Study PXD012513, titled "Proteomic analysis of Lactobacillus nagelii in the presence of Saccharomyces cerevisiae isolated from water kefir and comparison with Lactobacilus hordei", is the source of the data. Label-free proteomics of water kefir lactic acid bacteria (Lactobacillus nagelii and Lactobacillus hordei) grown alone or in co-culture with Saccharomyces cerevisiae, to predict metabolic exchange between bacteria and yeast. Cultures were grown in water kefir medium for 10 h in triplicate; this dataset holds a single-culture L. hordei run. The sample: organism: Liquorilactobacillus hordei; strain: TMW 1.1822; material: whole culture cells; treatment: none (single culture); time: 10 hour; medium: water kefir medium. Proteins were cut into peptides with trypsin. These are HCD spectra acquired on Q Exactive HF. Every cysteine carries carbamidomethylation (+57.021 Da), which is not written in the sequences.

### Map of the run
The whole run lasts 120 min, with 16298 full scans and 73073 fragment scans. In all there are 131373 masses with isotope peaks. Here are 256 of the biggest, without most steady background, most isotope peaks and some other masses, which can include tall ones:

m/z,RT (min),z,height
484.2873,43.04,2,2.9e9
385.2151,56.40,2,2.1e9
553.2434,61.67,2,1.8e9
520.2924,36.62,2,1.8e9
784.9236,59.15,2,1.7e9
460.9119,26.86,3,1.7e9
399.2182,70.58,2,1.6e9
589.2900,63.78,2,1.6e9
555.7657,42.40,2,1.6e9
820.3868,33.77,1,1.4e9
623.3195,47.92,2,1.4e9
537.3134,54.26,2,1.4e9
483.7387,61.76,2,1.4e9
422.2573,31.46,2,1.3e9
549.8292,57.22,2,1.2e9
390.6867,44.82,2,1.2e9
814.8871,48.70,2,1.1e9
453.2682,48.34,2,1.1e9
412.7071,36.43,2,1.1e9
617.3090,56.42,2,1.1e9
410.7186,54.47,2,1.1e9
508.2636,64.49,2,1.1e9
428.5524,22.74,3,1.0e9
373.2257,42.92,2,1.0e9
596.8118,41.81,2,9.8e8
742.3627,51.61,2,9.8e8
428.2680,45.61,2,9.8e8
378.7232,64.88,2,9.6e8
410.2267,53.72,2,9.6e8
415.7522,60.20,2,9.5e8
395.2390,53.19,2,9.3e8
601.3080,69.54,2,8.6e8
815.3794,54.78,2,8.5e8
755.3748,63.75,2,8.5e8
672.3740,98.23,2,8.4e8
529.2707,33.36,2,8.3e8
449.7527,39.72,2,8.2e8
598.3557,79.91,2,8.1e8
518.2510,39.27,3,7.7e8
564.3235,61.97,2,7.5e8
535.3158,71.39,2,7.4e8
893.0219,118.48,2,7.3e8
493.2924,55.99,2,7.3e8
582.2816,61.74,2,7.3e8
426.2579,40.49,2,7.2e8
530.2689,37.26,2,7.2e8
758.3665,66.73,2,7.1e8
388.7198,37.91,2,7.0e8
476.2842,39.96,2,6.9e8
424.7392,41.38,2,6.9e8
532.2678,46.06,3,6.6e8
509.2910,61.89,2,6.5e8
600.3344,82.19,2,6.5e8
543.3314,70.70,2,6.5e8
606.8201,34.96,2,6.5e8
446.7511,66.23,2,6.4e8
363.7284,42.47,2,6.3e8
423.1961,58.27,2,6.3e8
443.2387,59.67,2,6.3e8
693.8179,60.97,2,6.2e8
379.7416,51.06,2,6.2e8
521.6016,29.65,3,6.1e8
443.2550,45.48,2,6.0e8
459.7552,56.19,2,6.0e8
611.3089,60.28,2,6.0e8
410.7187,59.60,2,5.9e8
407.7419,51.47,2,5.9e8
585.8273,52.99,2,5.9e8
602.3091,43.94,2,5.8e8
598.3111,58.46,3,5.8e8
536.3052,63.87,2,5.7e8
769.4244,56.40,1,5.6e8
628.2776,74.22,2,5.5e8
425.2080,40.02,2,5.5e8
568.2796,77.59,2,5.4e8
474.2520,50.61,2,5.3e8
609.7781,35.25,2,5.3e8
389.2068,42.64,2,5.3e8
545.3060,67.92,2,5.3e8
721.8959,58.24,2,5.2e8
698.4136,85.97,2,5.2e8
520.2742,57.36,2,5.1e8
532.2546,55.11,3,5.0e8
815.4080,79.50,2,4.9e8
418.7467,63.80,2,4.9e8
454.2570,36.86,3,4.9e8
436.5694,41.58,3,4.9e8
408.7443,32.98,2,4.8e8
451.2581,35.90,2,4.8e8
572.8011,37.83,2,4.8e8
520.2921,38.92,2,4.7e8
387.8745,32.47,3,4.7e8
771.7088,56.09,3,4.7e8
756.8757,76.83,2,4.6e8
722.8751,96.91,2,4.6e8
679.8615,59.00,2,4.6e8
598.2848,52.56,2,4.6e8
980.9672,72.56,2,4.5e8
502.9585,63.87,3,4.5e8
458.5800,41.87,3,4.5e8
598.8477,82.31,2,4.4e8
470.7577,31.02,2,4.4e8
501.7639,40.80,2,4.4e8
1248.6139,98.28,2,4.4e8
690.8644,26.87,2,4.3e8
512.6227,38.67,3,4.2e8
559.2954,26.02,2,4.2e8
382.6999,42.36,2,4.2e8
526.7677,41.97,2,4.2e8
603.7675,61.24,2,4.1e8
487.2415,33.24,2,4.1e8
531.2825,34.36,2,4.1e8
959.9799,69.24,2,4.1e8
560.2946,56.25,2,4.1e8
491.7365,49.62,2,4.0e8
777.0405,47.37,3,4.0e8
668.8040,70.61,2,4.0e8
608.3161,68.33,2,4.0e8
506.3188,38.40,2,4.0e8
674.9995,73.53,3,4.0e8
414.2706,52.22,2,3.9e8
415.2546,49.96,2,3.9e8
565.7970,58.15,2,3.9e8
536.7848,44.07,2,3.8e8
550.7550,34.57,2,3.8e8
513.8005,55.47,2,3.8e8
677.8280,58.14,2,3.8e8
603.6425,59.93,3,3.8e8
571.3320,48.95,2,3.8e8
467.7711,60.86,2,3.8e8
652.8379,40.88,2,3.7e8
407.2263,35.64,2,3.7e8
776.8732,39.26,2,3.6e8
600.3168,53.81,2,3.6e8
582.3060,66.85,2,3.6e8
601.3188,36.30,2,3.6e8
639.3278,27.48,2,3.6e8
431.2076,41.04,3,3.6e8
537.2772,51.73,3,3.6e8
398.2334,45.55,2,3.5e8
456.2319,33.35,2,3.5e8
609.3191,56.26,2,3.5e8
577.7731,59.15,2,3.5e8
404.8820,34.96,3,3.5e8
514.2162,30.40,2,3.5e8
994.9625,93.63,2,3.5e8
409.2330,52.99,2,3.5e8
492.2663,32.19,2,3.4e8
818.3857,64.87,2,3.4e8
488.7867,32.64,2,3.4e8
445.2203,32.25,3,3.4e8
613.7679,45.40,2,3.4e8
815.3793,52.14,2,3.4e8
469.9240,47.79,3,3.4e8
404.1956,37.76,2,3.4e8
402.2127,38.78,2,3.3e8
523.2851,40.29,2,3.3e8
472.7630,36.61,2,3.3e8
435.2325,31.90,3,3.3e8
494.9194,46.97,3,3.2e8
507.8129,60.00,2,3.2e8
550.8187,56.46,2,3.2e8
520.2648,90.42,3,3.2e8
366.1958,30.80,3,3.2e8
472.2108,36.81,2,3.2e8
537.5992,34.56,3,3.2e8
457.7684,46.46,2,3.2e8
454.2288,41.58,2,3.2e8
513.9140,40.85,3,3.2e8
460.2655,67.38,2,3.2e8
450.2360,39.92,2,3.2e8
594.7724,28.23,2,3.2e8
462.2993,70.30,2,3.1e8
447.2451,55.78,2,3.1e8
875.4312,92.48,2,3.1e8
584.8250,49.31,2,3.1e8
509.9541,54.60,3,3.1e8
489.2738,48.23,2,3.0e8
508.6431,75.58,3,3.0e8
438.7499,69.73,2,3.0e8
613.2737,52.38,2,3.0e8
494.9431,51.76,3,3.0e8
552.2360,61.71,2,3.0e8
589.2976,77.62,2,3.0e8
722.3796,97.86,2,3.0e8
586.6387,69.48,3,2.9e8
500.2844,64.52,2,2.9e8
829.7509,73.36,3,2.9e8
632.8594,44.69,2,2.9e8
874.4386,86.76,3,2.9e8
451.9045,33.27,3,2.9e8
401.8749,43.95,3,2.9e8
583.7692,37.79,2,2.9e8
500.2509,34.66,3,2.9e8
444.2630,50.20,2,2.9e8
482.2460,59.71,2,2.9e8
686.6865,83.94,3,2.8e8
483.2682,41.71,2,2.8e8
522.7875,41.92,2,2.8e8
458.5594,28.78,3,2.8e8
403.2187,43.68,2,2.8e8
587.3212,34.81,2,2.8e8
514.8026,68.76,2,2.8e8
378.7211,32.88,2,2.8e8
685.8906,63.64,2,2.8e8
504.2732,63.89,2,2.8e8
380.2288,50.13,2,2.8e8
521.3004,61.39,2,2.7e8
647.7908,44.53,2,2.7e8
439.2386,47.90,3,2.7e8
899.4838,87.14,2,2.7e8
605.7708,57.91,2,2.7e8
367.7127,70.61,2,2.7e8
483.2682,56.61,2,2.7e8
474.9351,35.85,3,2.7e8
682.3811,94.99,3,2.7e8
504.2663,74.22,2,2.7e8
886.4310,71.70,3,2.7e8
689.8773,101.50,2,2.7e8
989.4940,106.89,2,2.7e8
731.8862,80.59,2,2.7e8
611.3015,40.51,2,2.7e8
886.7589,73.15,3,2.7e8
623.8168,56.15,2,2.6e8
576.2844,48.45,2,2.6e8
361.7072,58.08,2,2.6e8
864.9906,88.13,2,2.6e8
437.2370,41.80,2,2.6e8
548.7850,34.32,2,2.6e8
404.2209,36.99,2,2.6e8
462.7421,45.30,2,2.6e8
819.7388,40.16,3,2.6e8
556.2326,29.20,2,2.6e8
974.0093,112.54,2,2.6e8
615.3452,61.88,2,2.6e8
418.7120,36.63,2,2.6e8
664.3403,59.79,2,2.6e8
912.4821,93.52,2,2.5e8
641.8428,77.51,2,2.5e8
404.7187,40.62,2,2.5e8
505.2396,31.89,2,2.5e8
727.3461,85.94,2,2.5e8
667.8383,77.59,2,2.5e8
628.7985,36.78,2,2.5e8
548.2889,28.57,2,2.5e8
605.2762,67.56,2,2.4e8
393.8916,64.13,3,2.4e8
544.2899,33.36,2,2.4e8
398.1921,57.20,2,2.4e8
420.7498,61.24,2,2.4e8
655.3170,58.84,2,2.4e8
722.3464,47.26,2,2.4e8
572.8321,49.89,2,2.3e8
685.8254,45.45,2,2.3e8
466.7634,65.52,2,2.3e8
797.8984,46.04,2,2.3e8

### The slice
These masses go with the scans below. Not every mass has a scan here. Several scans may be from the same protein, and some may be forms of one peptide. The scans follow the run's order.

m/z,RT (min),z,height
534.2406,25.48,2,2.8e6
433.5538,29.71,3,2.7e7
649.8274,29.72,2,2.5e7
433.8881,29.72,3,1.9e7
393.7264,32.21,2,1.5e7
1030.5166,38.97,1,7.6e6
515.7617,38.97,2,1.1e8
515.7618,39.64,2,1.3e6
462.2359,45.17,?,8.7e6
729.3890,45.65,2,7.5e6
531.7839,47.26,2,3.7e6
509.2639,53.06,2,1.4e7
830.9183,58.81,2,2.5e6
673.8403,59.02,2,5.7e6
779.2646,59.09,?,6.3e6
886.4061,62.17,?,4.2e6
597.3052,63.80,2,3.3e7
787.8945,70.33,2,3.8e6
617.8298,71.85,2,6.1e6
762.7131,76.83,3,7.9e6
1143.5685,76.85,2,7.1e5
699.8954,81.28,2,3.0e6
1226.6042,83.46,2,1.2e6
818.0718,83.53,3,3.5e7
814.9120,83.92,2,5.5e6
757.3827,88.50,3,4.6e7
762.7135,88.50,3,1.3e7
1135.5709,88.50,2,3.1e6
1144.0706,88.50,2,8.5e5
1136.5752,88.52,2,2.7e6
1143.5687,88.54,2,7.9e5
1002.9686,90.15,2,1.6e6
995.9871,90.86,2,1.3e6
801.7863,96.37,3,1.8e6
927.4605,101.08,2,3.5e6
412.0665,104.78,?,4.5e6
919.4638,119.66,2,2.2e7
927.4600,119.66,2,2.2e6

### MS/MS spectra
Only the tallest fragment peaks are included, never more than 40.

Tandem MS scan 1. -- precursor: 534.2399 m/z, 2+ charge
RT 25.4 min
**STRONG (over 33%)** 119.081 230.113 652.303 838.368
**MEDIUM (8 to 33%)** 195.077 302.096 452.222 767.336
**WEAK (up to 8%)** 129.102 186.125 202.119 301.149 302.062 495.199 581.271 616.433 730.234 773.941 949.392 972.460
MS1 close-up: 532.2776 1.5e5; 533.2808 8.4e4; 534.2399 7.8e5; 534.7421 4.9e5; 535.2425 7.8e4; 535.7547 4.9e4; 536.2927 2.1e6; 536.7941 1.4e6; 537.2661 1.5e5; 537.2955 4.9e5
Explained peaks:
* 202.119 = a2
* 230.113 = b2
* 301.149 = b3
* 452.222 = y3
* 581.271 = y4
* 652.303 = y5
* 767.336 = y6
* 838.368 = y7
* 949.392 = y8-17
Top candidate: TQADAENYR, probability 99%
From: Paraslipin (BSQ49_10490, A0A3Q8CAJ9, Liquorilactobacillus hordei)

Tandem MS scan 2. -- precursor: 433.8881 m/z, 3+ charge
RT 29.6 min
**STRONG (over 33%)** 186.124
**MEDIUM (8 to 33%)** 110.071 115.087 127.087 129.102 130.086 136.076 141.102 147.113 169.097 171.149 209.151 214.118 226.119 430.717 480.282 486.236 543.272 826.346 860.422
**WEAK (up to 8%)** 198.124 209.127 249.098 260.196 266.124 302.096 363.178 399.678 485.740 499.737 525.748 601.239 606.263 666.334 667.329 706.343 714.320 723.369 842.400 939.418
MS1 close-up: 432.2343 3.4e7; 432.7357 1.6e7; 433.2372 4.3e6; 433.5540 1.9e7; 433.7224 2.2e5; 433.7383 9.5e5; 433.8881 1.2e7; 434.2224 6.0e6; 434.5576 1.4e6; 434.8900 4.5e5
Explained peaks:
* 110.071 = Imm-H
* 129.102 = y1-18
* 130.086 = y1-17
* 136.076 = Imm-Y
* 147.113 = y1
* 186.124 = a2
* 198.124 = internal PQ-28
* 214.118 = b2
* 226.119 = internal PQ
* 260.196 = y2
* 266.124 = internal QH
* 363.178 = internal PQH
* 430.717 = y7^2
* 480.282 = y4
* 485.740 = y8-18^2
* 486.236 = y8-17^2
* 543.272 = y9^2
* 606.263 = internal PQHQD
* 706.343 = y6-17
* 723.369 = y6
* 860.422 = y7
Top candidate: NVPQHQDGYIK via the M+1 peak, probability 99%
From: Aspartyl/glutamyl-tRNA(Asn/Gln) amidotransferase subunit C (gatC, A0A3S6QMF6, Liquorilactobacillus hordei)

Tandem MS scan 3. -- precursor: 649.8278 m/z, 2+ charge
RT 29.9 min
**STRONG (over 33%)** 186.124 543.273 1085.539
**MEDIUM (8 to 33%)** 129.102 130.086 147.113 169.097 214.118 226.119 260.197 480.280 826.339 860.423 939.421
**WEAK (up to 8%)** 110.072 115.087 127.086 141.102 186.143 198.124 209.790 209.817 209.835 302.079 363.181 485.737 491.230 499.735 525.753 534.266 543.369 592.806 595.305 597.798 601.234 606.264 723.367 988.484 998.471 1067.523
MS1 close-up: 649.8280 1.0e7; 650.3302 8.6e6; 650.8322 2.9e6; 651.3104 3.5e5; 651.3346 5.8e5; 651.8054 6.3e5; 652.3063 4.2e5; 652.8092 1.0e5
Explained peaks:
* 110.072 = Imm-H
* 129.102 = y1-18
* 130.086 = y1-17
* 147.113 = y1
* 186.124 = a2
* 198.124 = internal PQ-28
* 214.118 = b2
* 226.119 = internal PQ
* 260.197 = y2
* 480.280 = y4
* 485.737 = y8-18^2
* 534.266 = y9-18^2
* 543.273 = y9^2
* 592.806 = y10^2
* 595.305 = y5
* 606.264 = internal PQHQD
* 723.367 = y6
* 860.423 = y7
* 988.484 = y8
* 1067.523 = y9-18
* 1085.539 = y9
Top candidate: NVPQHQDGYIK, probability 99%
From: Aspartyl/glutamyl-tRNA(Asn/Gln) amidotransferase subunit C (gatC, A0A3S6QMF6, Liquorilactobacillus hordei)

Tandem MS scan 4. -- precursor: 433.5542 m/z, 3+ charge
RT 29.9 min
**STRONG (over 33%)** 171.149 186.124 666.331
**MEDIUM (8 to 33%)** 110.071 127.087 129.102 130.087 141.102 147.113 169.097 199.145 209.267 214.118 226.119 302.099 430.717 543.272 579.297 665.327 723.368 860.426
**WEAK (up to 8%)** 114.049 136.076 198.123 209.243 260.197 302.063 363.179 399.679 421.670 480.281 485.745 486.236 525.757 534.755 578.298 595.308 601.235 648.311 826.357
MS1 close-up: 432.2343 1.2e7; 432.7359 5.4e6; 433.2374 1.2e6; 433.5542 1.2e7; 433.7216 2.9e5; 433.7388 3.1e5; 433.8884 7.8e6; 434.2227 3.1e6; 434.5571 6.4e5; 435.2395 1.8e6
The same neutral mass as scan 3, at another charge and at about the same time. Recurring here: that scan's b2, y1, y2, y4, y5, y6, y7 and y9^2.
Explained peaks:
* 110.071 = Imm-H
* 129.102 = y1-18
* 130.087 = y1-17
* 136.076 = Imm-Y
* 147.113 = y1
* 186.124 = a2
* 198.123 = internal PQ-28
* 214.118 = b2
* 226.119 = internal PQ
* 260.197 = y2
* 363.179 = internal PQH
* 430.717 = y7^2
* 480.281 = y4
* 485.745 = y8-18^2
* 486.236 = y8-17^2
* 534.755 = y9-17^2
* 543.272 = y9^2
* 595.308 = y5
* 723.368 = y6
* 860.426 = y7
Top candidate: NVPQHQDGYIK, probability 99%
From: Aspartyl/glutamyl-tRNA(Asn/Gln) amidotransferase subunit C (gatC, A0A3S6QMF6, Liquorilactobacillus hordei)

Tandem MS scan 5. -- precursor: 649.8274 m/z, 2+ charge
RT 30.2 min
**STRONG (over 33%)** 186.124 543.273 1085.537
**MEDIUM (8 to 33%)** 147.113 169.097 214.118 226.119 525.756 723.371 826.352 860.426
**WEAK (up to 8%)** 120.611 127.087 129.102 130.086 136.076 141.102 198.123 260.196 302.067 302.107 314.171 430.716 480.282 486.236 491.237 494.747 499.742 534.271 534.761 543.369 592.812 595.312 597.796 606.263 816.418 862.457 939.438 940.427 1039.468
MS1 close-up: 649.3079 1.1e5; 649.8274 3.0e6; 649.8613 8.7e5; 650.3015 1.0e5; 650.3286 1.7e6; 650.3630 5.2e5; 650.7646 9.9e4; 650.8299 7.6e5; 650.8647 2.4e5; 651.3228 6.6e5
Same neutral mass as scan 4, in a different charge state and at about the same time. The peaks in common include scan 4's y1, y2, y4, y5, y6, y7, y7^2 and y9^2.
Explained peaks:
* 129.102 = y1-18
* 130.086 = y1-17
* 136.076 = Imm-Y
* 147.113 = y1
* 186.124 = a2
* 198.123 = internal PQ-28
* 214.118 = b2
* 226.119 = internal PQ
* 260.196 = y2
* 430.716 = y7^2
* 480.282 = y4
* 486.236 = y8-17^2
* 491.237 = internal PQHQ
* 494.747 = y8^2
* 534.271 = y9-18^2
* 534.761 = y9-17^2
* 543.273 = y9^2
* 592.812 = y10^2
* 595.312 = y5
* 606.263 = internal PQHQD
* 723.371 = y6
* 860.426 = y7
* 1039.468 = b9
* 1085.537 = y9
Top candidate: NVPQHQDGYIK, probability 99%
From: Aspartyl/glutamyl-tRNA(Asn/Gln) amidotransferase subunit C (gatC, A0A3S6QMF6, Liquorilactobacillus hordei)

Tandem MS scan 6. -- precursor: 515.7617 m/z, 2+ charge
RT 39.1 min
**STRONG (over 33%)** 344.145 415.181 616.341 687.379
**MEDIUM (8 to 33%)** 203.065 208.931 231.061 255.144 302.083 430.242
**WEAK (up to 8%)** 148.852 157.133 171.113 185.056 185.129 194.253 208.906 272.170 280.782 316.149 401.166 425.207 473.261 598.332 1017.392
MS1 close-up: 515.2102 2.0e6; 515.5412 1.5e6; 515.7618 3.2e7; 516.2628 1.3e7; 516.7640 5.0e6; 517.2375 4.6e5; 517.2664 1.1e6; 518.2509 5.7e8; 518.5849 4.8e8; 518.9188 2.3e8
Explained peaks:
* 157.133 = internal IA-28
* 171.113 = internal AV
* 185.129 = internal IA
* 203.065 = a2
* 231.061 = b2
* 255.144 = y2-17
* 272.170 = y2
* 316.149 = a3
* 344.145 = b3
* 415.181 = b4
* 430.242 = y4
* 598.332 = y6-18
* 616.341 = y6
* 687.379 = y7
Top candidate: DDIAVSGTPR, probability 99%
From: Aspartyl/glutamyl-tRNA(Asn/Gln) amidotransferase subunit C (gatC, A0A3S6QMF6, Liquorilactobacillus hordei)

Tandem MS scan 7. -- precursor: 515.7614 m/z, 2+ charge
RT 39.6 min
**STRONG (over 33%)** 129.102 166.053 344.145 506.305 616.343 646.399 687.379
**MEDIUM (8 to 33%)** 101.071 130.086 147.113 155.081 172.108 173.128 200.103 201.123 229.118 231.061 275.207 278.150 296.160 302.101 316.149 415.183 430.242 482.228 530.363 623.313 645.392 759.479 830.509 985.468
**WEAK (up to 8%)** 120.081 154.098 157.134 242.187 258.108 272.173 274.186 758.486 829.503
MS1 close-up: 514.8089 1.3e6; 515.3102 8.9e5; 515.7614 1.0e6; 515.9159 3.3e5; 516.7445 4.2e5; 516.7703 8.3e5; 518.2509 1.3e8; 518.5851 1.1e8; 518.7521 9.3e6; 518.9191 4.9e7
The same precursor as scan 6. Recurring here: that scan's b2, b3, b4, y2, y4, y6 and y7.
Explained peaks:
* 231.061 = b2
* 272.173 = y2
* 316.149 = a3
* 344.145 = b3
* 415.183 = b4
* 430.242 = y4
* 616.343 = y6
* 687.379 = y7
Top candidate: DDIAVSGTPR, probability 99%
From: Aspartyl/glutamyl-tRNA(Asn/Gln) amidotransferase subunit C (gatC, A0A3S6QMF6, Liquorilactobacillus hordei)

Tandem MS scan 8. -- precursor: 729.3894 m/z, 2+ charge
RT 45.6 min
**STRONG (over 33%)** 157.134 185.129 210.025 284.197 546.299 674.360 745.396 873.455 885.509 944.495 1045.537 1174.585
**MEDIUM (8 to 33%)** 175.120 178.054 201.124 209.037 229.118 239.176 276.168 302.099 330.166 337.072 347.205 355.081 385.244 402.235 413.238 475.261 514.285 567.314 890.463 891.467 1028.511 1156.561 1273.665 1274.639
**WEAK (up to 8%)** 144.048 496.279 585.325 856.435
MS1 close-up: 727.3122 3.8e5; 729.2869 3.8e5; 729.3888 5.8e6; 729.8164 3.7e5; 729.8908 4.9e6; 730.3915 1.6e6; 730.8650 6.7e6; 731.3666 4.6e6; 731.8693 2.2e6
Explained peaks:
* 157.134 = a2
* 175.120 = y1
* 185.129 = b2
* 201.124 = internal VE-28
* 229.118 = internal VE
* 276.168 = y2
* 284.197 = b3
* 330.166 = internal VET
* 347.205 = y3
* 385.244 = a4
* 413.238 = b4
* 475.261 = y4
* 496.279 = b5-18
* 514.285 = b5
* 546.299 = y5
* 567.314 = b6-18
* 585.325 = b6
* 674.360 = y6
* 745.396 = y7
* 856.435 = y8-17
* 873.455 = y8
* 944.495 = y9
* 1028.511 = y10-17
* 1045.537 = y10
* 1156.561 = y11-18
* 1174.585 = y11
* 1273.665 = y12
Top candidate: ALVETAQAQAQATR, probability 99%
From: Paraslipin (BSQ49_10490, A0A3Q8CAJ9, Liquorilactobacillus hordei)

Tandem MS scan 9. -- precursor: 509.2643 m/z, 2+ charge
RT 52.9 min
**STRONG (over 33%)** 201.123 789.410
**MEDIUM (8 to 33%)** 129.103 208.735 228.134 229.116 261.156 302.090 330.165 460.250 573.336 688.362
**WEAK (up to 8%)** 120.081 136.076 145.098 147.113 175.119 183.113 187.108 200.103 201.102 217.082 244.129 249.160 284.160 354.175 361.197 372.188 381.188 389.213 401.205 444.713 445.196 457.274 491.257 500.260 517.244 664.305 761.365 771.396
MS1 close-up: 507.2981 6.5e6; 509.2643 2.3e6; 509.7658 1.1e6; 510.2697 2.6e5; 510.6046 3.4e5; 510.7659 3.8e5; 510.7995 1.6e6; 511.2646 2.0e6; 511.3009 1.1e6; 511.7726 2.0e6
Explained peaks:
* 175.119 = y1
* 201.123 = a2
* 217.082 = internal ES
* 229.116 = b2
* 330.165 = a3
* 445.196 = b4
* 460.250 = y4
* 500.260 = p-18^2
* 573.336 = y5
* 771.396 = y7-18
* 789.410 = y7
Top candidate: DIESIVDAR, probability 50%
From: Putative transcription factor PHD1 (PHD1, P36093, Saccharomyces cerevisiae), if the peptide is right

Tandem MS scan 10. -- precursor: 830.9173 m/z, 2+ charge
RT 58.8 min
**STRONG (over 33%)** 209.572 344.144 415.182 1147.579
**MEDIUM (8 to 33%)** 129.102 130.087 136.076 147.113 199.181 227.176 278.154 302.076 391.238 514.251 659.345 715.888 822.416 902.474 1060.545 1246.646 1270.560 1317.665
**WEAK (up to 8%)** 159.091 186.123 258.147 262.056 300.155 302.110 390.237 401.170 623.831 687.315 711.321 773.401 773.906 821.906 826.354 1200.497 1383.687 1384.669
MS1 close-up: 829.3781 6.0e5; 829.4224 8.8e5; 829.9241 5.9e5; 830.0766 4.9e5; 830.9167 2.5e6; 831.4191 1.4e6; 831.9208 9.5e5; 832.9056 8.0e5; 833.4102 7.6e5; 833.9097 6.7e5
Against scan 6, this peptide measures about 630.31 Da heavier. Shared peaks include scan 6's b3 and b4. Shifted by that mass: that scan's y2 to 902.474 (y7 here), y4 to 1060.545 (y9 here), y6 to 1246.646 (y11 here).
Explained peaks:
* 129.102 = y1-18
* 130.087 = y1-17
* 147.113 = y1
* 258.147 = internal AVS
* 278.154 = y2
* 300.155 = internal DIA
* 344.144 = b3
* 391.238 = y3
* 415.182 = b4
* 514.251 = b5
* 623.831 = y11^2
* 659.345 = y12^2
* 715.888 = y13^2
* 773.401 = y14^2
* 773.906 = y14^2 M+1
* 821.906 = p-18^2
* 902.474 = y7
* 1060.545 = y9
* 1147.579 = y10
* 1246.646 = y11
* 1383.687 = b13
Top candidate: DDIAVSGTPREELMK, probability 99%
From: Aspartyl/glutamyl-tRNA(Asn/Gln) amidotransferase subunit C (gatC, A0A3S6QMF6, Liquorilactobacillus hordei)

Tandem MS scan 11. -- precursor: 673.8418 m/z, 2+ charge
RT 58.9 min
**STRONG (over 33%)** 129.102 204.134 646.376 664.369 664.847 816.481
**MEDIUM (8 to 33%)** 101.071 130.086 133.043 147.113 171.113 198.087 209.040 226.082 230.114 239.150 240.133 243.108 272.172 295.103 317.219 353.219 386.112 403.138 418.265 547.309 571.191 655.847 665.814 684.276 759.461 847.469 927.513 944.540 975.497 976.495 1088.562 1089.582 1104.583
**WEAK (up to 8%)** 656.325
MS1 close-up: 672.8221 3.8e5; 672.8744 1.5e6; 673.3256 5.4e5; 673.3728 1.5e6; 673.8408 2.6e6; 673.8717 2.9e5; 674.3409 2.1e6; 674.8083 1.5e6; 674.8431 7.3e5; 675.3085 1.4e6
Explained peaks:
* 101.071 = a1
* 129.102 = y1-18
* 130.086 = y1-17
* 133.043 = Imm-C(cam)
* 147.113 = y1
* 171.113 = internal GL
* 204.134 = y2
* 226.082 = b2-17
* 243.108 = b2
* 317.219 = y3
* 386.112 = b3-17
* 403.138 = b3
* 418.265 = y4
* 547.309 = y5
* 571.191 = b5-17
* 646.376 = y6
* 684.276 = b6-17
* 759.461 = y7
* 816.481 = y8
* 927.513 = y9-17
* 944.540 = y9
Top candidate: QNCQGLVETLGK, probability 99%
From: Paraslipin (BSQ49_10490, A0A3Q8CAJ9, Liquorilactobacillus hordei)

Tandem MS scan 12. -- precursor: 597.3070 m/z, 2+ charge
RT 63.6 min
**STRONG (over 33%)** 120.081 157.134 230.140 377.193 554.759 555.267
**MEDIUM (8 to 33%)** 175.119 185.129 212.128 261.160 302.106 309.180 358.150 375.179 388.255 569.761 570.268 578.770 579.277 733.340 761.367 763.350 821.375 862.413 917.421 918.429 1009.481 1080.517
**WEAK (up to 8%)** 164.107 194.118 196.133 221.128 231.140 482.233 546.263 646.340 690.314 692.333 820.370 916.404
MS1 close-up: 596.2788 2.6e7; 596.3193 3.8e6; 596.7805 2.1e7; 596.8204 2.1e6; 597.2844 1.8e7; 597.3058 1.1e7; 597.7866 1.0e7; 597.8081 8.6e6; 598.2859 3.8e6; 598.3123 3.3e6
Explained peaks:
* 120.081 = Imm-F
* 157.134 = a2
* 185.129 = b2
* 388.255 = y3
* 646.340 = y5
* 761.367 = y6
* 862.413 = y7
* 1009.481 = y8
* 1080.517 = y9
Top candidate: LAFTDEELQK, probability 99%
From: Aspartyl/glutamyl-tRNA(Asn/Gln) amidotransferase subunit C (gatC, A0A3S6QMF6, Liquorilactobacillus hordei)

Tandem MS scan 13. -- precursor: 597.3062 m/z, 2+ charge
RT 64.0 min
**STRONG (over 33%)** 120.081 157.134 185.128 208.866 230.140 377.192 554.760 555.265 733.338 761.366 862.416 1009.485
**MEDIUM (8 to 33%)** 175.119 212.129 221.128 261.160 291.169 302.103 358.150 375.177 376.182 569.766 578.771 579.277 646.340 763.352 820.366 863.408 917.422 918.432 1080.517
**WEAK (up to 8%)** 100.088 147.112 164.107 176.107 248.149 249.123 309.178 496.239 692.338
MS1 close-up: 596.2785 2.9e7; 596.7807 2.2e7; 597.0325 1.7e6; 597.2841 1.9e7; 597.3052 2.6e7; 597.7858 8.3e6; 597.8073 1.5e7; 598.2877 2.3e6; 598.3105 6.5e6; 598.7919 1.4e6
Same precursor as scan 12 and at about the same time. The peaks in common include that scan's b2, y5, y6, y7, y8 and y9.
Explained peaks:
* 120.081 = Imm-F
* 147.112 = y1
* 157.134 = a2
* 185.128 = b2
* 496.239 = y8-18^2
* 646.340 = y5
* 761.366 = y6
* 862.416 = y7
* 1009.485 = y8
* 1080.517 = y9
Top candidate: LAFTDEELQK, probability 99%
From: Aspartyl/glutamyl-tRNA(Asn/Gln) amidotransferase subunit C (gatC, A0A3S6QMF6, Liquorilactobacillus hordei)

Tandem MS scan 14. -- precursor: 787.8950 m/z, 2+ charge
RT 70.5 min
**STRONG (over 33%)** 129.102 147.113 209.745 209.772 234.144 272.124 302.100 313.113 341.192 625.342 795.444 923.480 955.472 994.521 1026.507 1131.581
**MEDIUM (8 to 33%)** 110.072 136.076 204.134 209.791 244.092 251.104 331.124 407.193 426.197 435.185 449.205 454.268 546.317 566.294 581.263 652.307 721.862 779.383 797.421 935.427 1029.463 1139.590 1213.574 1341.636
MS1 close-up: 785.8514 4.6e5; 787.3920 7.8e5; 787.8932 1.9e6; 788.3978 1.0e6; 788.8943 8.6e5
Explained peaks:
* 110.072 = Imm-H
* 129.102 = y1-18
* 147.113 = y1
* 234.144 = y2
* 244.092 = b2
* 313.113 = b3-18
* 331.124 = b3
* 426.197 = b4-18
* 449.205 = internal AFTE
* 546.317 = y5
* 566.294 = y10^2
* 581.263 = b5
* 652.307 = b6
* 721.862 = y13-17^2
* 779.383 = p-17^2
* 923.480 = y8
* 994.521 = y9
* 1029.463 = b9
* 1131.581 = y10
* 1213.574 = b11
* 1341.636 = b12
Top candidate: DQSIHAFTELAQSK, probability 99%
From: Paraslipin (BSQ49_10490, A0A3Q8CAJ9, Liquorilactobacillus hordei)

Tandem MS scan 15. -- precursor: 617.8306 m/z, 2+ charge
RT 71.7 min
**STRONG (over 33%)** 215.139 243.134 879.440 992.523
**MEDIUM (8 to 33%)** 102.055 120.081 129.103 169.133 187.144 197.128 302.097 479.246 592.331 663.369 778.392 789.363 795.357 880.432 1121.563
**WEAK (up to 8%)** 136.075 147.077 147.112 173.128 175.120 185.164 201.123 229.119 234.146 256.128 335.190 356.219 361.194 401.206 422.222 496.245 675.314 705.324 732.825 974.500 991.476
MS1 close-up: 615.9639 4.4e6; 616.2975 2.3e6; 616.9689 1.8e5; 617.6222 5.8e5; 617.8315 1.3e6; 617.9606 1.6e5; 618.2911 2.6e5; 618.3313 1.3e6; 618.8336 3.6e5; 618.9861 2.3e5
Explained peaks:
* 102.055 = Imm-E
* 129.103 = y1-18
* 147.112 = y1
* 215.139 = a2
* 234.146 = y2
* 243.134 = b2
* 335.190 = y3
* 356.219 = b3
* 422.222 = y4
* 479.246 = y5
* 592.331 = y6
* 663.369 = y7
* 778.392 = y8
* 879.440 = y9
* 974.500 = y10-18
* 992.523 = y10
* 1121.563 = y11
Top candidate: LELTDALGSTSK, probability 99%
From: Paraslipin (BSQ49_10490, A0A3Q8CAJ9, Liquorilactobacillus hordei)

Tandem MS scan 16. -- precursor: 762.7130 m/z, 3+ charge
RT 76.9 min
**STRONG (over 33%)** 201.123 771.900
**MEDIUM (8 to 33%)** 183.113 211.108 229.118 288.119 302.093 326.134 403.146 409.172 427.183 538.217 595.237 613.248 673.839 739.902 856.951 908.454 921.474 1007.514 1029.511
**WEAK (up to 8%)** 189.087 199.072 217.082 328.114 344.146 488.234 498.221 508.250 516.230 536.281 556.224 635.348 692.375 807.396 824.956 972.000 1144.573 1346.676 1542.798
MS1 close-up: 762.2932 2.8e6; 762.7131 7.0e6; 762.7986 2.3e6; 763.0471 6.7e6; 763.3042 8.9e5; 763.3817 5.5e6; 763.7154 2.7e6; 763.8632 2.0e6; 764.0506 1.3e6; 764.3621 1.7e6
Explained peaks:
* 189.087 = internal DT-28
* 199.072 = internal DT-18
* 201.123 = a2
* 211.108 = b2-18
* 217.082 = internal DT
* 229.118 = b2
* 288.119 = internal TEG
* 326.134 = b3-18
* 344.146 = b3
* 403.146 = internal DTEG
* 427.183 = b4-18
* 508.250 = y4
* 536.281 = internal PVTTH
* 556.224 = b5-18
* 613.248 = b6-18
* 635.348 = internal PVTTHV
* 673.839 = y12^2
* 692.375 = y6
* 739.902 = y14-64^2
* 771.900 = y14^2
* 807.396 = y7
* 824.956 = y16-64^2
* 856.951 = y16^2
* 908.454 = y8
* 921.474 = y17^2
* 972.000 = y18^2
* 1007.514 = y9
* 1029.511 = y19^2
* 1144.573 = y10
* 1346.676 = y12
* 1542.798 = y14
Top candidate: EVDTEGIPVTTHVTDAISVM[Oxidation]R, probability 99%
From: Aspartyl/glutamyl-tRNA(Asn/Gln) amidotransferase subunit C (gatC, A0A3S6QMF6, Liquorilactobacillus hordei)

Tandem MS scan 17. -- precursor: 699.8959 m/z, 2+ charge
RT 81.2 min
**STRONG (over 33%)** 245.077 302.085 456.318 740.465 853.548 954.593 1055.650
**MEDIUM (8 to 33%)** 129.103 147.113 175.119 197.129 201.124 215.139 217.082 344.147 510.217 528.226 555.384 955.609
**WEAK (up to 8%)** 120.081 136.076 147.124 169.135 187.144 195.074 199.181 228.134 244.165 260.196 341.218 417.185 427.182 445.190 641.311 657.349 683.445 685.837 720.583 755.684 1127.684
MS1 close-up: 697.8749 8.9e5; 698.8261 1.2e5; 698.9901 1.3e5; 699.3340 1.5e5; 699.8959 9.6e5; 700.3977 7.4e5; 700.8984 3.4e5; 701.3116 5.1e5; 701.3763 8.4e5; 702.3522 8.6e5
Explained peaks:
* 129.103 = y1-18
* 147.113 = y1
* 169.135 = internal VP-28
* 187.144 = internal TL-28
* 197.129 = internal VP
* 201.124 = internal VT
* 215.139 = internal TL
* 217.082 = a2
* 228.134 = internal QV
* 245.077 = b2
* 260.196 = y2
* 344.147 = b3
* 427.182 = b4-18
* 445.190 = b4
* 456.318 = y4
* 528.226 = b5-18
* 555.384 = y5
* 641.311 = b6-18
* 683.445 = y6
* 740.465 = y7
* 853.548 = y8
* 954.593 = y9
* 1055.650 = y10
Top candidate: DEVTTLGQVPVIK, probability 99%
From: Paraslipin (BSQ49_10490, A0A3Q8CAJ9, Liquorilactobacillus hordei)

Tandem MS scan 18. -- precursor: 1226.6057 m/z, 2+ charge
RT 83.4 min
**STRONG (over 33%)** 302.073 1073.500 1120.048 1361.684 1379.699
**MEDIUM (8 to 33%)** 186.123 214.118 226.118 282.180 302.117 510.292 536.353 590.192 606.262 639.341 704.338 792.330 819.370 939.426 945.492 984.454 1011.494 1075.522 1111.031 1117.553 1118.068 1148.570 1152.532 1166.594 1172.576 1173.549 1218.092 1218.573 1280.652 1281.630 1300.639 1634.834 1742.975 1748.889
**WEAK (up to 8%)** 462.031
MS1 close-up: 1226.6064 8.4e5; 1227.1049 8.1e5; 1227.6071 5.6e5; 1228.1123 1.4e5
Compared with scan 3, the neutral mass is about 1153.56 Da heavier. Recurring here: scan 3's b2. Shifted by that mass, divided by the ion's charge: scan 3's y5 to 1748.889 (y16 here), y9^2 to 1120.048 (y20^2 here).
Explained peaks:
* 186.123 = a2
* 214.118 = b2
* 226.118 = internal PQ
* 282.180 = internal PAI
* 510.292 = internal PAIID
* 606.262 = internal PQHQD
* 704.338 = b6
* 792.330 = y7
* 819.370 = b7
* 1073.500 = y10
* 1111.031 = y20-18^2
* 1117.553 = b20^2
* 1120.048 = y20^2
* 1152.532 = b10
* 1172.576 = y11
* 1173.549 = b21-17^2
* 1218.092 = p-17^2
* 1280.652 = b11
* 1300.639 = y12
* 1361.684 = b12-18
* 1379.699 = b12
* 1748.889 = y16
Top candidate: NVPQHQDGYIKVPAIIDESEEA, probability 90%
From: Aspartyl/glutamyl-tRNA(Asn/Gln) amidotransferase subunit C (gatC, A0A3S6QMF6, Liquorilactobacillus hordei)

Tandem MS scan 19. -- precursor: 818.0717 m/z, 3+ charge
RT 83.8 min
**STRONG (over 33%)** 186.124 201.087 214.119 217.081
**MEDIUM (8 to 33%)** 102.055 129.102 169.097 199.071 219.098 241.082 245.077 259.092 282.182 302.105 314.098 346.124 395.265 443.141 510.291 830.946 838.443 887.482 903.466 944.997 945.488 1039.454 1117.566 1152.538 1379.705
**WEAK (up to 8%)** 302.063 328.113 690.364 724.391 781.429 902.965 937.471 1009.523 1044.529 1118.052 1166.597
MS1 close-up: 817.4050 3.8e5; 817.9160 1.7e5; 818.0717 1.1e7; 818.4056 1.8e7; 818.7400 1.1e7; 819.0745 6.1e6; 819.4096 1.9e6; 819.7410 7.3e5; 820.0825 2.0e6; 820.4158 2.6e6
Same neutral mass as scan 18, in a different charge state and at about the same time. Shared peaks include scan 18's b2, b10, b12 and b20^2.
Explained peaks:
* 102.055 = Imm-E
* 169.097 = internal PA
* 186.124 = a2
* 199.071 = internal ES-18
* 201.087 = y2-18
* 214.119 = b2
* 217.081 = internal ES
* 219.098 = y2
* 241.082 = internal EE-18
* 245.077 = internal DE
* 259.092 = internal EE
* 282.182 = internal PAI
* 328.113 = internal ESE-18
* 346.124 = internal ESE
* 395.265 = internal PAII
* 510.291 = internal PAIID
* 690.364 = b12^2
* 830.946 = b15^2
* 887.482 = b16^2
* 944.997 = b17^2
* 1009.523 = b18^2
* 1039.454 = b9
* 1044.529 = b19-17^2
* 1117.566 = b20^2
* 1152.538 = b10
* 1379.705 = b12
Top candidate: NVPQHQDGYIKVPAIIDESEEA, probability 90%
From: Aspartyl/glutamyl-tRNA(Asn/Gln) amidotransferase subunit C (gatC, A0A3S6QMF6, Liquorilactobacillus hordei)

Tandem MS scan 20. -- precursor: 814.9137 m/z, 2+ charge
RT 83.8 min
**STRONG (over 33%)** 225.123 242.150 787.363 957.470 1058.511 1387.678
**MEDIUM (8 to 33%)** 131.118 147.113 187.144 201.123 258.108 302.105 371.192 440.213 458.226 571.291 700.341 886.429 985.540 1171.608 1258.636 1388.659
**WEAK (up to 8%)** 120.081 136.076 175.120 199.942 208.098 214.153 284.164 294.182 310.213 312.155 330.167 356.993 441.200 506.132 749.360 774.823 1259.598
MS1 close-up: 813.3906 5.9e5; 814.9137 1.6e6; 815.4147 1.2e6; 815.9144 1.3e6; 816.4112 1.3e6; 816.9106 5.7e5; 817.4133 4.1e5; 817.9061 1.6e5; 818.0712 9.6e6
Explained peaks:
* 120.081 = Imm-F
* 136.076 = Imm-Y
* 147.113 = y1
* 201.123 = internal SL
* 214.153 = a2
* 225.123 = b2-17
* 242.150 = b2
* 258.108 = internal QE
* 294.182 = y2
* 312.155 = internal ESL-18
* 330.167 = internal ESL
* 371.192 = b3
* 440.213 = b4-18
* 441.200 = b4-17
* 458.226 = b4
* 571.291 = y4
* 700.341 = y5
* 749.360 = y13-18^2
* 787.363 = y6
* 886.429 = y7
* 957.470 = y8
* 1058.511 = y9
* 1171.608 = y10
* 1258.636 = y11
* 1387.678 = y12
Top candidate: IQESLTAVSENYFK, probability 99%
From: Paraslipin (BSQ49_10490, A0A3Q8CAJ9, Liquorilactobacillus hordei)

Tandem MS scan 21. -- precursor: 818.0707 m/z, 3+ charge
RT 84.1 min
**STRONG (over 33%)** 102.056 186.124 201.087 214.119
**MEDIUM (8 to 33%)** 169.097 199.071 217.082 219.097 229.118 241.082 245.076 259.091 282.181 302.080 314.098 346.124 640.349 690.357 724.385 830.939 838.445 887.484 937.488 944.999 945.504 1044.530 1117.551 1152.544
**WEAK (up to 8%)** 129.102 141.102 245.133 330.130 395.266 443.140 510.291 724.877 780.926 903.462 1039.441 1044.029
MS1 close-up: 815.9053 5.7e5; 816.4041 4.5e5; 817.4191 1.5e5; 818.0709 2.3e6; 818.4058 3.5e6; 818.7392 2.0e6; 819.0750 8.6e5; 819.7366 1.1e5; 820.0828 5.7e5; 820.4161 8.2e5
Same precursor as scan 19 and at about the same time. Recurring here: that scan's b9, b10, b12^2, b15^2, b16^2, b17^2, b20^2 and y2.
Explained peaks:
* 102.056 = Imm-E
* 141.102 = internal PA-28
* 169.097 = internal PA
* 186.124 = a2
* 199.071 = internal ES-18
* 201.087 = y2-18
* 214.119 = b2
* 217.082 = internal ES
* 219.097 = y2
* 229.118 = internal ID
* 241.082 = internal EE-18
* 245.076 = internal DE
* 259.091 = internal EE
* 282.181 = internal PAI
* 330.130 = y3-18
* 346.124 = internal ESE
* 395.266 = internal PAII
* 510.291 = internal PAIID
* 690.357 = b12^2
* 830.939 = b15^2
* 887.484 = b16^2
* 944.999 = b17^2
* 1039.441 = b9
* 1044.029 = b19-18^2
* 1044.530 = b19-17^2
* 1117.551 = b20^2
* 1152.544 = b10
Top candidate: NVPQHQDGYIKVPAIIDESEEA, probability 90%
From: Aspartyl/glutamyl-tRNA(Asn/Gln) amidotransferase subunit C (gatC, A0A3S6QMF6, Liquorilactobacillus hordei)

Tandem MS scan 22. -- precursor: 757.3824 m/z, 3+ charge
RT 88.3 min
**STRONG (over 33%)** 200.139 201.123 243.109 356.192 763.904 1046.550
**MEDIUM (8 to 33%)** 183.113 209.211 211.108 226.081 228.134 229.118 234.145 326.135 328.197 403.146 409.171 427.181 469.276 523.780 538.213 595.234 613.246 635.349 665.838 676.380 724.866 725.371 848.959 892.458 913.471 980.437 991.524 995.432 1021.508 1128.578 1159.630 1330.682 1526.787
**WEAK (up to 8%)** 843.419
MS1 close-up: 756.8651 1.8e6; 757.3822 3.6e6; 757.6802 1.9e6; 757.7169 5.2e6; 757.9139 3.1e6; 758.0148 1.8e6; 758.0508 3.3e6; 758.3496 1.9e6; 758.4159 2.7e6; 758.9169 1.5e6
Against scan 16, this peptide measures about 15.99 Da lighter. The peaks in common include scan 16's b2. Shifted by that mass: scan 16's y6 to 676.380, y8 to 892.458, y9 to 991.524, y10 to 1128.578, y12 to 1330.682.
Explained peaks:
* 201.123 = a2
* 211.108 = b2-18
* 229.118 = b2
* 326.135 = b3-18
* 403.146 = internal DTEG
* 427.181 = b4-18
* 613.246 = b6-18
* 635.349 = internal PVTTHV
* 665.838 = y12^2
* 676.380 = y6
* 763.904 = y14^2
* 848.959 = y16^2
* 892.458 = y8
* 913.471 = y17^2
* 991.524 = y9
* 1021.508 = y19^2
* 1128.578 = y10
* 1330.682 = y12
* 1526.787 = y14
Top candidate: EVDTEGIPVTTHVTDAISVMR, probability 90%
From: Aspartyl/glutamyl-tRNA(Asn/Gln) amidotransferase subunit C (gatC, A0A3S6QMF6, Liquorilactobacillus hordei)
Another precursor seems to contribute: NQLIPPTFVSVDGK (2+, m/z 757.91): b2 243.109, b3 356.192, b4 469.276, y10 1046.550, y11 1159.630

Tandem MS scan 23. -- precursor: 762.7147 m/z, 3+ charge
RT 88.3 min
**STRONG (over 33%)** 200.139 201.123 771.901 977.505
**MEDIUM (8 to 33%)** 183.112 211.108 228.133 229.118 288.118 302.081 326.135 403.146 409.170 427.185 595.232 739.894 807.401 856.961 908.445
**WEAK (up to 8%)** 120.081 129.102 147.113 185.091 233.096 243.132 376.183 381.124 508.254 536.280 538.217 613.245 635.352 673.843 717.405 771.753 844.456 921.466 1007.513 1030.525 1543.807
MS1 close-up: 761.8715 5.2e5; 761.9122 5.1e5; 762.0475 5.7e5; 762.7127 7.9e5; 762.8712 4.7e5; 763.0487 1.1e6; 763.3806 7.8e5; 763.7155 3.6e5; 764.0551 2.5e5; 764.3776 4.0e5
The same precursor as scan 16, but 11 min later. Shared peaks include that scan's y4, y7, y8, y9, y12^2, y14^2, y16^2 and y17^2.
Explained peaks:
* 201.123 = a2
* 211.108 = b2-18
* 229.118 = b2
* 288.118 = internal TEG
* 326.135 = b3-18
* 403.146 = internal DTEG
* 427.185 = b4-18
* 508.254 = y4
* 536.280 = internal PVTTH
* 613.245 = b6-18
* 635.352 = internal PVTTHV
* 673.843 = y12^2
* 771.901 = y14^2
* 807.401 = y7
* 844.456 = y8-64
* 856.961 = y16^2
* 908.445 = y8
* 921.466 = y17^2
* 1007.513 = y9
Top candidate: EVDTEGIPVTTHVTDAISVM[Oxidation]R, probability 90%
From: Aspartyl/glutamyl-tRNA(Asn/Gln) amidotransferase subunit C (gatC, A0A3S6QMF6, Liquorilactobacillus hordei)

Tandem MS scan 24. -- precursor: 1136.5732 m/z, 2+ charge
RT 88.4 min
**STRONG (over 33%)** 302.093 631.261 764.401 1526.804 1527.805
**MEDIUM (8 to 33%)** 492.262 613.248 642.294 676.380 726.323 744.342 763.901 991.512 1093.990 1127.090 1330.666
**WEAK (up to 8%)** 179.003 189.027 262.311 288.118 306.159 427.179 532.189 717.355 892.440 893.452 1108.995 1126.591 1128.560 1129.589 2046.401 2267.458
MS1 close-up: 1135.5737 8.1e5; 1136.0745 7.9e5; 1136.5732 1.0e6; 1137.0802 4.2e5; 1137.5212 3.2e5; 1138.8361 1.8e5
Explained peaks:
* 288.118 = internal TEG
* 306.159 = y2
* 427.179 = b4-18
* 492.262 = y4
* 613.248 = b6-18
* 631.261 = b6
* 676.380 = y6
* 726.323 = b7-18
* 744.342 = b7
* 763.901 = y14^2
* 764.401 = y14^2 M+1
* 892.440 = y8
* 991.512 = y9
* 1330.666 = y12
* 1526.804 = y14
* 1527.805 = y14 M+1
Top candidate: EVDTEGIPVTTHVTDAISVMR via the M+2 peak, probability 90%
From: Aspartyl/glutamyl-tRNA(Asn/Gln) amidotransferase subunit C (gatC, A0A3S6QMF6, Liquorilactobacillus hordei)

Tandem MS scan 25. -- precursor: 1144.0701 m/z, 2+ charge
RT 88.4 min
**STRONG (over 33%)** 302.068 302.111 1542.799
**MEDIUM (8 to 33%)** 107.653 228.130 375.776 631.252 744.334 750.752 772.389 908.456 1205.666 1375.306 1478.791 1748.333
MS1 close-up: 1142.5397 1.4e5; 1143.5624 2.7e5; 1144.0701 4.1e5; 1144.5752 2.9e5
Explained peaks:
* 631.252 = b6
* 744.334 = b7
* 908.456 = y8
* 1478.791 = y14-64
* 1542.799 = y14
Top candidate: EVDTEGIPVTTHVTDAISVM[Oxidation]R via the M+1 peak, probability 60%
From: Aspartyl/glutamyl-tRNA(Asn/Gln) amidotransferase subunit C (gatC, A0A3S6QMF6, Liquorilactobacillus hordei), if the peptide is right

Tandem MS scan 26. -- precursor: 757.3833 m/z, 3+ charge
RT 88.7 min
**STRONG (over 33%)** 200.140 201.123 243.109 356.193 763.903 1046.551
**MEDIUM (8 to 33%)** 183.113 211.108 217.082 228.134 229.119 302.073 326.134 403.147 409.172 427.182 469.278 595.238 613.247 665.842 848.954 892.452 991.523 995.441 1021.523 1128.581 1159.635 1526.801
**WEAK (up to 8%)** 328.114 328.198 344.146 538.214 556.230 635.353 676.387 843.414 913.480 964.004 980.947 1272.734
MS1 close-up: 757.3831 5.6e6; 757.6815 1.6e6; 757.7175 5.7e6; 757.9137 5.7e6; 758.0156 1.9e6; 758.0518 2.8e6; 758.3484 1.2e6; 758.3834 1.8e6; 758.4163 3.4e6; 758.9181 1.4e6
Same precursor as scan 22 and at about the same time. Recurring here: scan 22's y9, y10, y12^2, y14, y14^2, y16^2, y17^2 and y19^2.
Explained peaks:
* 201.123 = a2
* 211.108 = b2-18
* 217.082 = internal DT
* 229.119 = b2
* 326.134 = b3-18
* 344.146 = b3
* 403.147 = internal DTEG
* 427.182 = b4-18
* 556.230 = b5-18
* 613.247 = b6-18
* 635.353 = internal PVTTHV
* 665.842 = y12^2
* 676.387 = y6
* 763.903 = y14^2
* 848.954 = y16^2
* 892.452 = y8
* 913.480 = y17^2
* 964.004 = y18^2
* 991.523 = y9
* 1021.523 = y19^2
* 1128.581 = y10
* 1526.801 = y14
Top candidate: EVDTEGIPVTTHVTDAISVMR, probability 99%
From: Aspartyl/glutamyl-tRNA(Asn/Gln) amidotransferase subunit C (gatC, A0A3S6QMF6, Liquorilactobacillus hordei)
Another precursor seems to contribute: NQLIPPTFVSVDGK (2+, m/z 757.91): b2 243.109, b3 356.193, b4 469.278, y10 1046.551, y11 1159.635

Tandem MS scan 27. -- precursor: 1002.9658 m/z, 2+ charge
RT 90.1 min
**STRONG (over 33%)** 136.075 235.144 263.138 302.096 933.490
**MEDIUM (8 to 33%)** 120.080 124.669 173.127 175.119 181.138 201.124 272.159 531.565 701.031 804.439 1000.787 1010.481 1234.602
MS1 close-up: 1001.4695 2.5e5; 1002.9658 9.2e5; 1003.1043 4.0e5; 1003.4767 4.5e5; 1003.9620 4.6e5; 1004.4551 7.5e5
Explained peaks:
* 136.075 = Imm-Y
* 175.119 = y1
* 235.144 = a2
* 263.138 = b2
* 804.439 = y7
* 933.490 = y8
* 1234.602 = y11
Top candidate: YVYEN[Deamidated]TDSVESMAQLVR, probability 75% / YVYENTDSVESMAQLVR via the M+1 peak, probability 15%
A deamidated peptide is hard to tell from a heavier isotope of the unmodified one.
From: Paraslipin (BSQ49_10490, A0A3Q8CAJ9, Liquorilactobacillus hordei)

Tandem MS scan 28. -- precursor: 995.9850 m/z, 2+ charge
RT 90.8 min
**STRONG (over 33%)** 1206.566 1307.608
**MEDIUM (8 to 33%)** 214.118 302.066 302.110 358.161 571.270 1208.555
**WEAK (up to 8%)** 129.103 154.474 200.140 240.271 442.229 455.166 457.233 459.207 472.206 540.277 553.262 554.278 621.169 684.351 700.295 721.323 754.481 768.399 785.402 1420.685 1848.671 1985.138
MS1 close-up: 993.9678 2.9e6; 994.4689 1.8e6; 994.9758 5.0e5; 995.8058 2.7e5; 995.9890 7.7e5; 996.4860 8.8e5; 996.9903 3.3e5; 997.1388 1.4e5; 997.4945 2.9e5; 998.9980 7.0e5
Explained peaks:
* 129.103 = y1-18
* 214.118 = b2
* 358.161 = internal IDE
* 442.229 = b4
* 459.207 = internal DELT
* 472.206 = internal NIDE
* 553.262 = b5-18
* 571.270 = b5
* 684.351 = b6
* 721.323 = y6
* 785.402 = b7
* 1206.566 = y11
* 1307.608 = y12
* 1420.685 = y13
Top candidate: VNIDELTPSTSIQEAMDK, probability 90%
From: Paraslipin (BSQ49_10490, A0A3Q8CAJ9, Liquorilactobacillus hordei)

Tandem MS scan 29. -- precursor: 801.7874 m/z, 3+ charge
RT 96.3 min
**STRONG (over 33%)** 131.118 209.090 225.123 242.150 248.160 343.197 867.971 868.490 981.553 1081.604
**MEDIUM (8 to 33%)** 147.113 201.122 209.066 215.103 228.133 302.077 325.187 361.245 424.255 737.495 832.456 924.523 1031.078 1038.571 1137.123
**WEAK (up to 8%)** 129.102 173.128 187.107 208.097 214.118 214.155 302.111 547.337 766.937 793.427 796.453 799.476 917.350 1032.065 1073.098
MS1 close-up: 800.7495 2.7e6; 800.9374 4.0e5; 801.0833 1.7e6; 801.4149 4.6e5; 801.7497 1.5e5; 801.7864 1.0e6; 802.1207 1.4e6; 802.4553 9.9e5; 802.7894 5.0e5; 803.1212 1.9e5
Explained peaks:
* 129.102 = y1-18
* 147.113 = y1
* 173.128 = internal TV-28
* 187.107 = internal SV
* 201.122 = internal TV
* 214.118 = internal VN
* 214.155 = a2
* 225.123 = b2-17
* 228.133 = internal NL
* 242.150 = b2
* 248.160 = y2
* 325.187 = b3-18
* 343.197 = b3
* 361.245 = y3
* 424.255 = b4-18
* 766.937 = y13^2
* 832.456 = y14^2
* 924.523 = y16^2
* 981.553 = y17^2
* 1031.078 = y18^2
* 1038.571 = y9
* 1073.098 = y19-17^2
* 1081.604 = y19^2
* 1137.123 = y20-17^2
Top candidate: IQTVNLAMRPLQLSQYSVITK, probability 99%
From: Paraslipin (BSQ49_10490, A0A3Q8CAJ9, Liquorilactobacillus hordei)

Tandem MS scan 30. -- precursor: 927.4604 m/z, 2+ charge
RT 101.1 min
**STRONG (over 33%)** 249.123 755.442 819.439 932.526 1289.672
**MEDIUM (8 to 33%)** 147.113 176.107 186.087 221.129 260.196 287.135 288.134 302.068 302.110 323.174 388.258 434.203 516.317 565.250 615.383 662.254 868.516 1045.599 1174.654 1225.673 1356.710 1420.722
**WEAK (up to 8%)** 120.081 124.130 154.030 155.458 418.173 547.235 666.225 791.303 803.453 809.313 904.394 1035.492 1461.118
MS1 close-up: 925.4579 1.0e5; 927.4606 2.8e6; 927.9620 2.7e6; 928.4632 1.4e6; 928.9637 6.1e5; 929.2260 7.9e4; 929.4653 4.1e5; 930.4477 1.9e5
Explained peaks:
* 120.081 = Imm-F
* 147.113 = y1
* 186.087 = internal GQ
* 221.129 = a2
* 249.123 = b2
* 260.196 = y2
* 287.135 = internal TGQ
* 288.134 = b3-18
* 388.258 = y3
* 418.173 = internal TGQM
* 434.203 = b4
* 516.317 = y4
* 547.235 = b5-18
* 565.250 = b5
* 615.383 = y5
* 662.254 = b6-18
* 755.442 = y7-64
* 791.303 = b7-18
* 809.313 = b7
* 819.439 = y7
* 904.394 = b8-18
* 932.526 = y8
* 1035.492 = b9
* 1045.599 = y9
* 1174.654 = y10
* 1225.673 = y11-64
* 1289.672 = y11
* 1420.722 = y12
Top candidate: FTGQMDEIIGM[Oxidation]VQQLK, probability 99%
From: Aspartyl/glutamyl-tRNA(Asn/Gln) amidotransferase subunit C (gatC, A0A3S6QMF6, Liquorilactobacillus hordei)

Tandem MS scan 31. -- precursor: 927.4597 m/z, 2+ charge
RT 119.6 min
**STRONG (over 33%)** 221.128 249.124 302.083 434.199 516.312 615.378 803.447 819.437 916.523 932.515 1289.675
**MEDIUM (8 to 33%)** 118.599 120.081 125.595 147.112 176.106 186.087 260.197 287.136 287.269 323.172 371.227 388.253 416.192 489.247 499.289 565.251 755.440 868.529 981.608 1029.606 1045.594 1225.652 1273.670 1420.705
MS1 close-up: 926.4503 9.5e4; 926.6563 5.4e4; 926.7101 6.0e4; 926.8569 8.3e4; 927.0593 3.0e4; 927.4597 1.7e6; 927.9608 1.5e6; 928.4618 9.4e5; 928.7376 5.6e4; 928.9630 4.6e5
Same precursor as scan 30, but 19 min later. The peaks in common include that scan's y3, y4, y5, y7, y8, y9, y11 and y12.
Explained peaks:
* 120.081 = Imm-F
* 147.112 = y1
* 186.087 = internal GQ
* 221.128 = a2
* 249.124 = b2
* 260.197 = y2
* 287.136 = internal TGQ
* 371.227 = y3-17
* 388.253 = y3
* 416.192 = b4-18
* 434.199 = b4
* 499.289 = y4-17
* 516.312 = y4
* 565.251 = b5
* 615.378 = y5
* 755.440 = y7-64
* 819.437 = y7
* 932.515 = y8
* 981.608 = y9-64
* 1045.594 = y9
* 1289.675 = y11
* 1420.705 = y12
Top candidate: FTGQMDEIIGM[Oxidation]VQQLK, probability 55% / FTGQM[Oxidation]DEIIGMVQQLK, probability 45%
Same sequence; the site is what is uncertain.
From: Aspartyl/glutamyl-tRNA(Asn/Gln) amidotransferase subunit C (gatC, A0A3S6QMF6, Liquorilactobacillus hordei)

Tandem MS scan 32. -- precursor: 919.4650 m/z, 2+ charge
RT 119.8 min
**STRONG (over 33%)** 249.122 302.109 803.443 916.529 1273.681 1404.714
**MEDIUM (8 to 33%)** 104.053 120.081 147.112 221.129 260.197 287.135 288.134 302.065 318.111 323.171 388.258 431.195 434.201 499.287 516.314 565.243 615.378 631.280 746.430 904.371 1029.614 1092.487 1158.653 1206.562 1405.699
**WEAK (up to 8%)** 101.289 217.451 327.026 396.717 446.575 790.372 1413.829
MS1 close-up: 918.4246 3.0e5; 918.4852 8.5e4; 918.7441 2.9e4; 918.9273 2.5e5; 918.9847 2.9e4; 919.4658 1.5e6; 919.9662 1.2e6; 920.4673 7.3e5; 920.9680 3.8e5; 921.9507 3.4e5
Against scan 30, the neutral mass is about 15.99 Da lighter. Recurring here: scan 30's b2, b4, b5, y1, y2, y3, y4 and y5. Shifted by that mass: scan 30's y7 to 803.443, y8 to 916.529, y9 to 1029.614, y10 to 1158.653, y11 to 1273.681.
Explained peaks:
* 104.053 = Imm-M
* 120.081 = Imm-F
* 147.112 = y1
* 221.129 = a2
* 249.122 = b2
* 260.197 = y2
* 287.135 = internal TGQ
* 288.134 = b3-18
* 388.258 = y3
* 434.201 = b4
* 499.287 = y4-17
* 516.314 = y4
* 565.243 = b5
* 615.378 = y5
* 746.430 = y6
* 803.443 = y7
* 904.371 = b8-18
* 916.529 = y8
* 1029.614 = y9
* 1092.487 = b10
* 1158.653 = y10
* 1273.681 = y11
* 1404.714 = y12
Top candidate: FTGQMDEIIGMVQQLK, probability 99%
From: Aspartyl/glutamyl-tRNA(Asn/Gln) amidotransferase subunit C (gatC, A0A3S6QMF6, Liquorilactobacillus hordei)

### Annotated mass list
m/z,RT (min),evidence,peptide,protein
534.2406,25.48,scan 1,TQADAENYR,Paraslipin (A0A3Q8CAJ9)
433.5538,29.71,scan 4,NVPQHQDGYIK,gatC
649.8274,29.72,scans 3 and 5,NVPQHQDGYIK,gatC
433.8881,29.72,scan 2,NVPQHQDGYIK via the M+1 peak,gatC
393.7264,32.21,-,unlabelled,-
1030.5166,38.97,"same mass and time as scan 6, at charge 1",DDIAVSGTPR,gatC
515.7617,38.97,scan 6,DDIAVSGTPR,gatC
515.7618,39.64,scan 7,DDIAVSGTPR,gatC
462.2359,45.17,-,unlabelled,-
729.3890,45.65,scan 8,ALVETAQAQAQATR,Paraslipin (A0A3Q8CAJ9)
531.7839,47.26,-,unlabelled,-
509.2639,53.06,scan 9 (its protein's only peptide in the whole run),DIESIVDAR (uncertain),"PHD1, if the peptide is right (rests on one peptide)"
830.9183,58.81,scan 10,DDIAVSGTPREELMK,gatC
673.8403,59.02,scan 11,QNCQGLVETLGK,Paraslipin (A0A3Q8CAJ9)
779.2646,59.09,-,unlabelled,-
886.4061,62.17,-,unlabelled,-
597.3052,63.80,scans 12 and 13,LAFTDEELQK,gatC
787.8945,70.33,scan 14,DQSIHAFTELAQSK,Paraslipin (A0A3Q8CAJ9)
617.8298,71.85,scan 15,LELTDALGSTSK,Paraslipin (A0A3Q8CAJ9)
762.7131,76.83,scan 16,EVDTEGIPVTTHVTDAISVM[Oxidation]R,gatC
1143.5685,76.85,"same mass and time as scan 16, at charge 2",EVDTEGIPVTTHVTDAISVM[Oxidation]R,gatC
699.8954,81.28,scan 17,DEVTTLGQVPVIK,Paraslipin (A0A3Q8CAJ9)
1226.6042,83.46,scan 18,NVPQHQDGYIKVPAIIDESEEA,gatC
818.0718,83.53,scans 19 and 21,NVPQHQDGYIKVPAIIDESEEA,gatC
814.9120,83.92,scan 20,IQESLTAVSENYFK,Paraslipin (A0A3Q8CAJ9)
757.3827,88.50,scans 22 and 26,EVDTEGIPVTTHVTDAISVMR,gatC
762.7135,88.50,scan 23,EVDTEGIPVTTHVTDAISVM[Oxidation]R,gatC
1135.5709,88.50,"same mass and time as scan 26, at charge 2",EVDTEGIPVTTHVTDAISVMR,gatC
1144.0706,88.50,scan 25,EVDTEGIPVTTHVTDAISVM[Oxidation]R via the M+1 peak (uncertain),"gatC, if the peptide is right"
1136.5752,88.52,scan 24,EVDTEGIPVTTHVTDAISVMR via the M+2 peak,gatC
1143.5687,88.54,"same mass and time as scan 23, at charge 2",EVDTEGIPVTTHVTDAISVM[Oxidation]R,gatC
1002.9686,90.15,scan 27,YVYEN[Deamidated]TDSVESMAQLVR (uncertain),Paraslipin (A0A3Q8CAJ9)
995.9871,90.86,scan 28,VNIDELTPSTSIQEAMDK,Paraslipin (A0A3Q8CAJ9)
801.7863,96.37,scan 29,IQTVNLAMRPLQLSQYSVITK,Paraslipin (A0A3Q8CAJ9)
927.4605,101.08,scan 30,FTGQMDEIIGM[Oxidation]VQQLK,gatC
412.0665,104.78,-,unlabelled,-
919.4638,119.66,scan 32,FTGQMDEIIGMVQQLK,gatC
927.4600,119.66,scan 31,FTGQMDEIIGM[Oxidation]VQQLK (site uncertain),gatC

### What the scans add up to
- Scans 1, 8, 11, 14, 15, 17, 20, 27, 28 and 29: 10 peptides of Paraslipin (BSQ49_10490, A0A3Q8CAJ9, Liquorilactobacillus hordei). These scans cover residues 9-20, 39-59, 80-96, 106-117, 140-157, 189-211, 215-242 and 251-263 of its 272 residues.
- Scans 2, 3, 4, 5, 6, 7, 10, 12, 13, 16, 18, 19, 21, 22, 23, 24, 26, 30, 31 and 32: 7 peptides of Aspartyl/glutamyl-tRNA(Asn/Gln) amidotransferase subunit C (gatC, A0A3S6QMF6, Liquorilactobacillus hordei). These scans cover residues 17-100 of its 100 residues. Scan 25 may belong here too.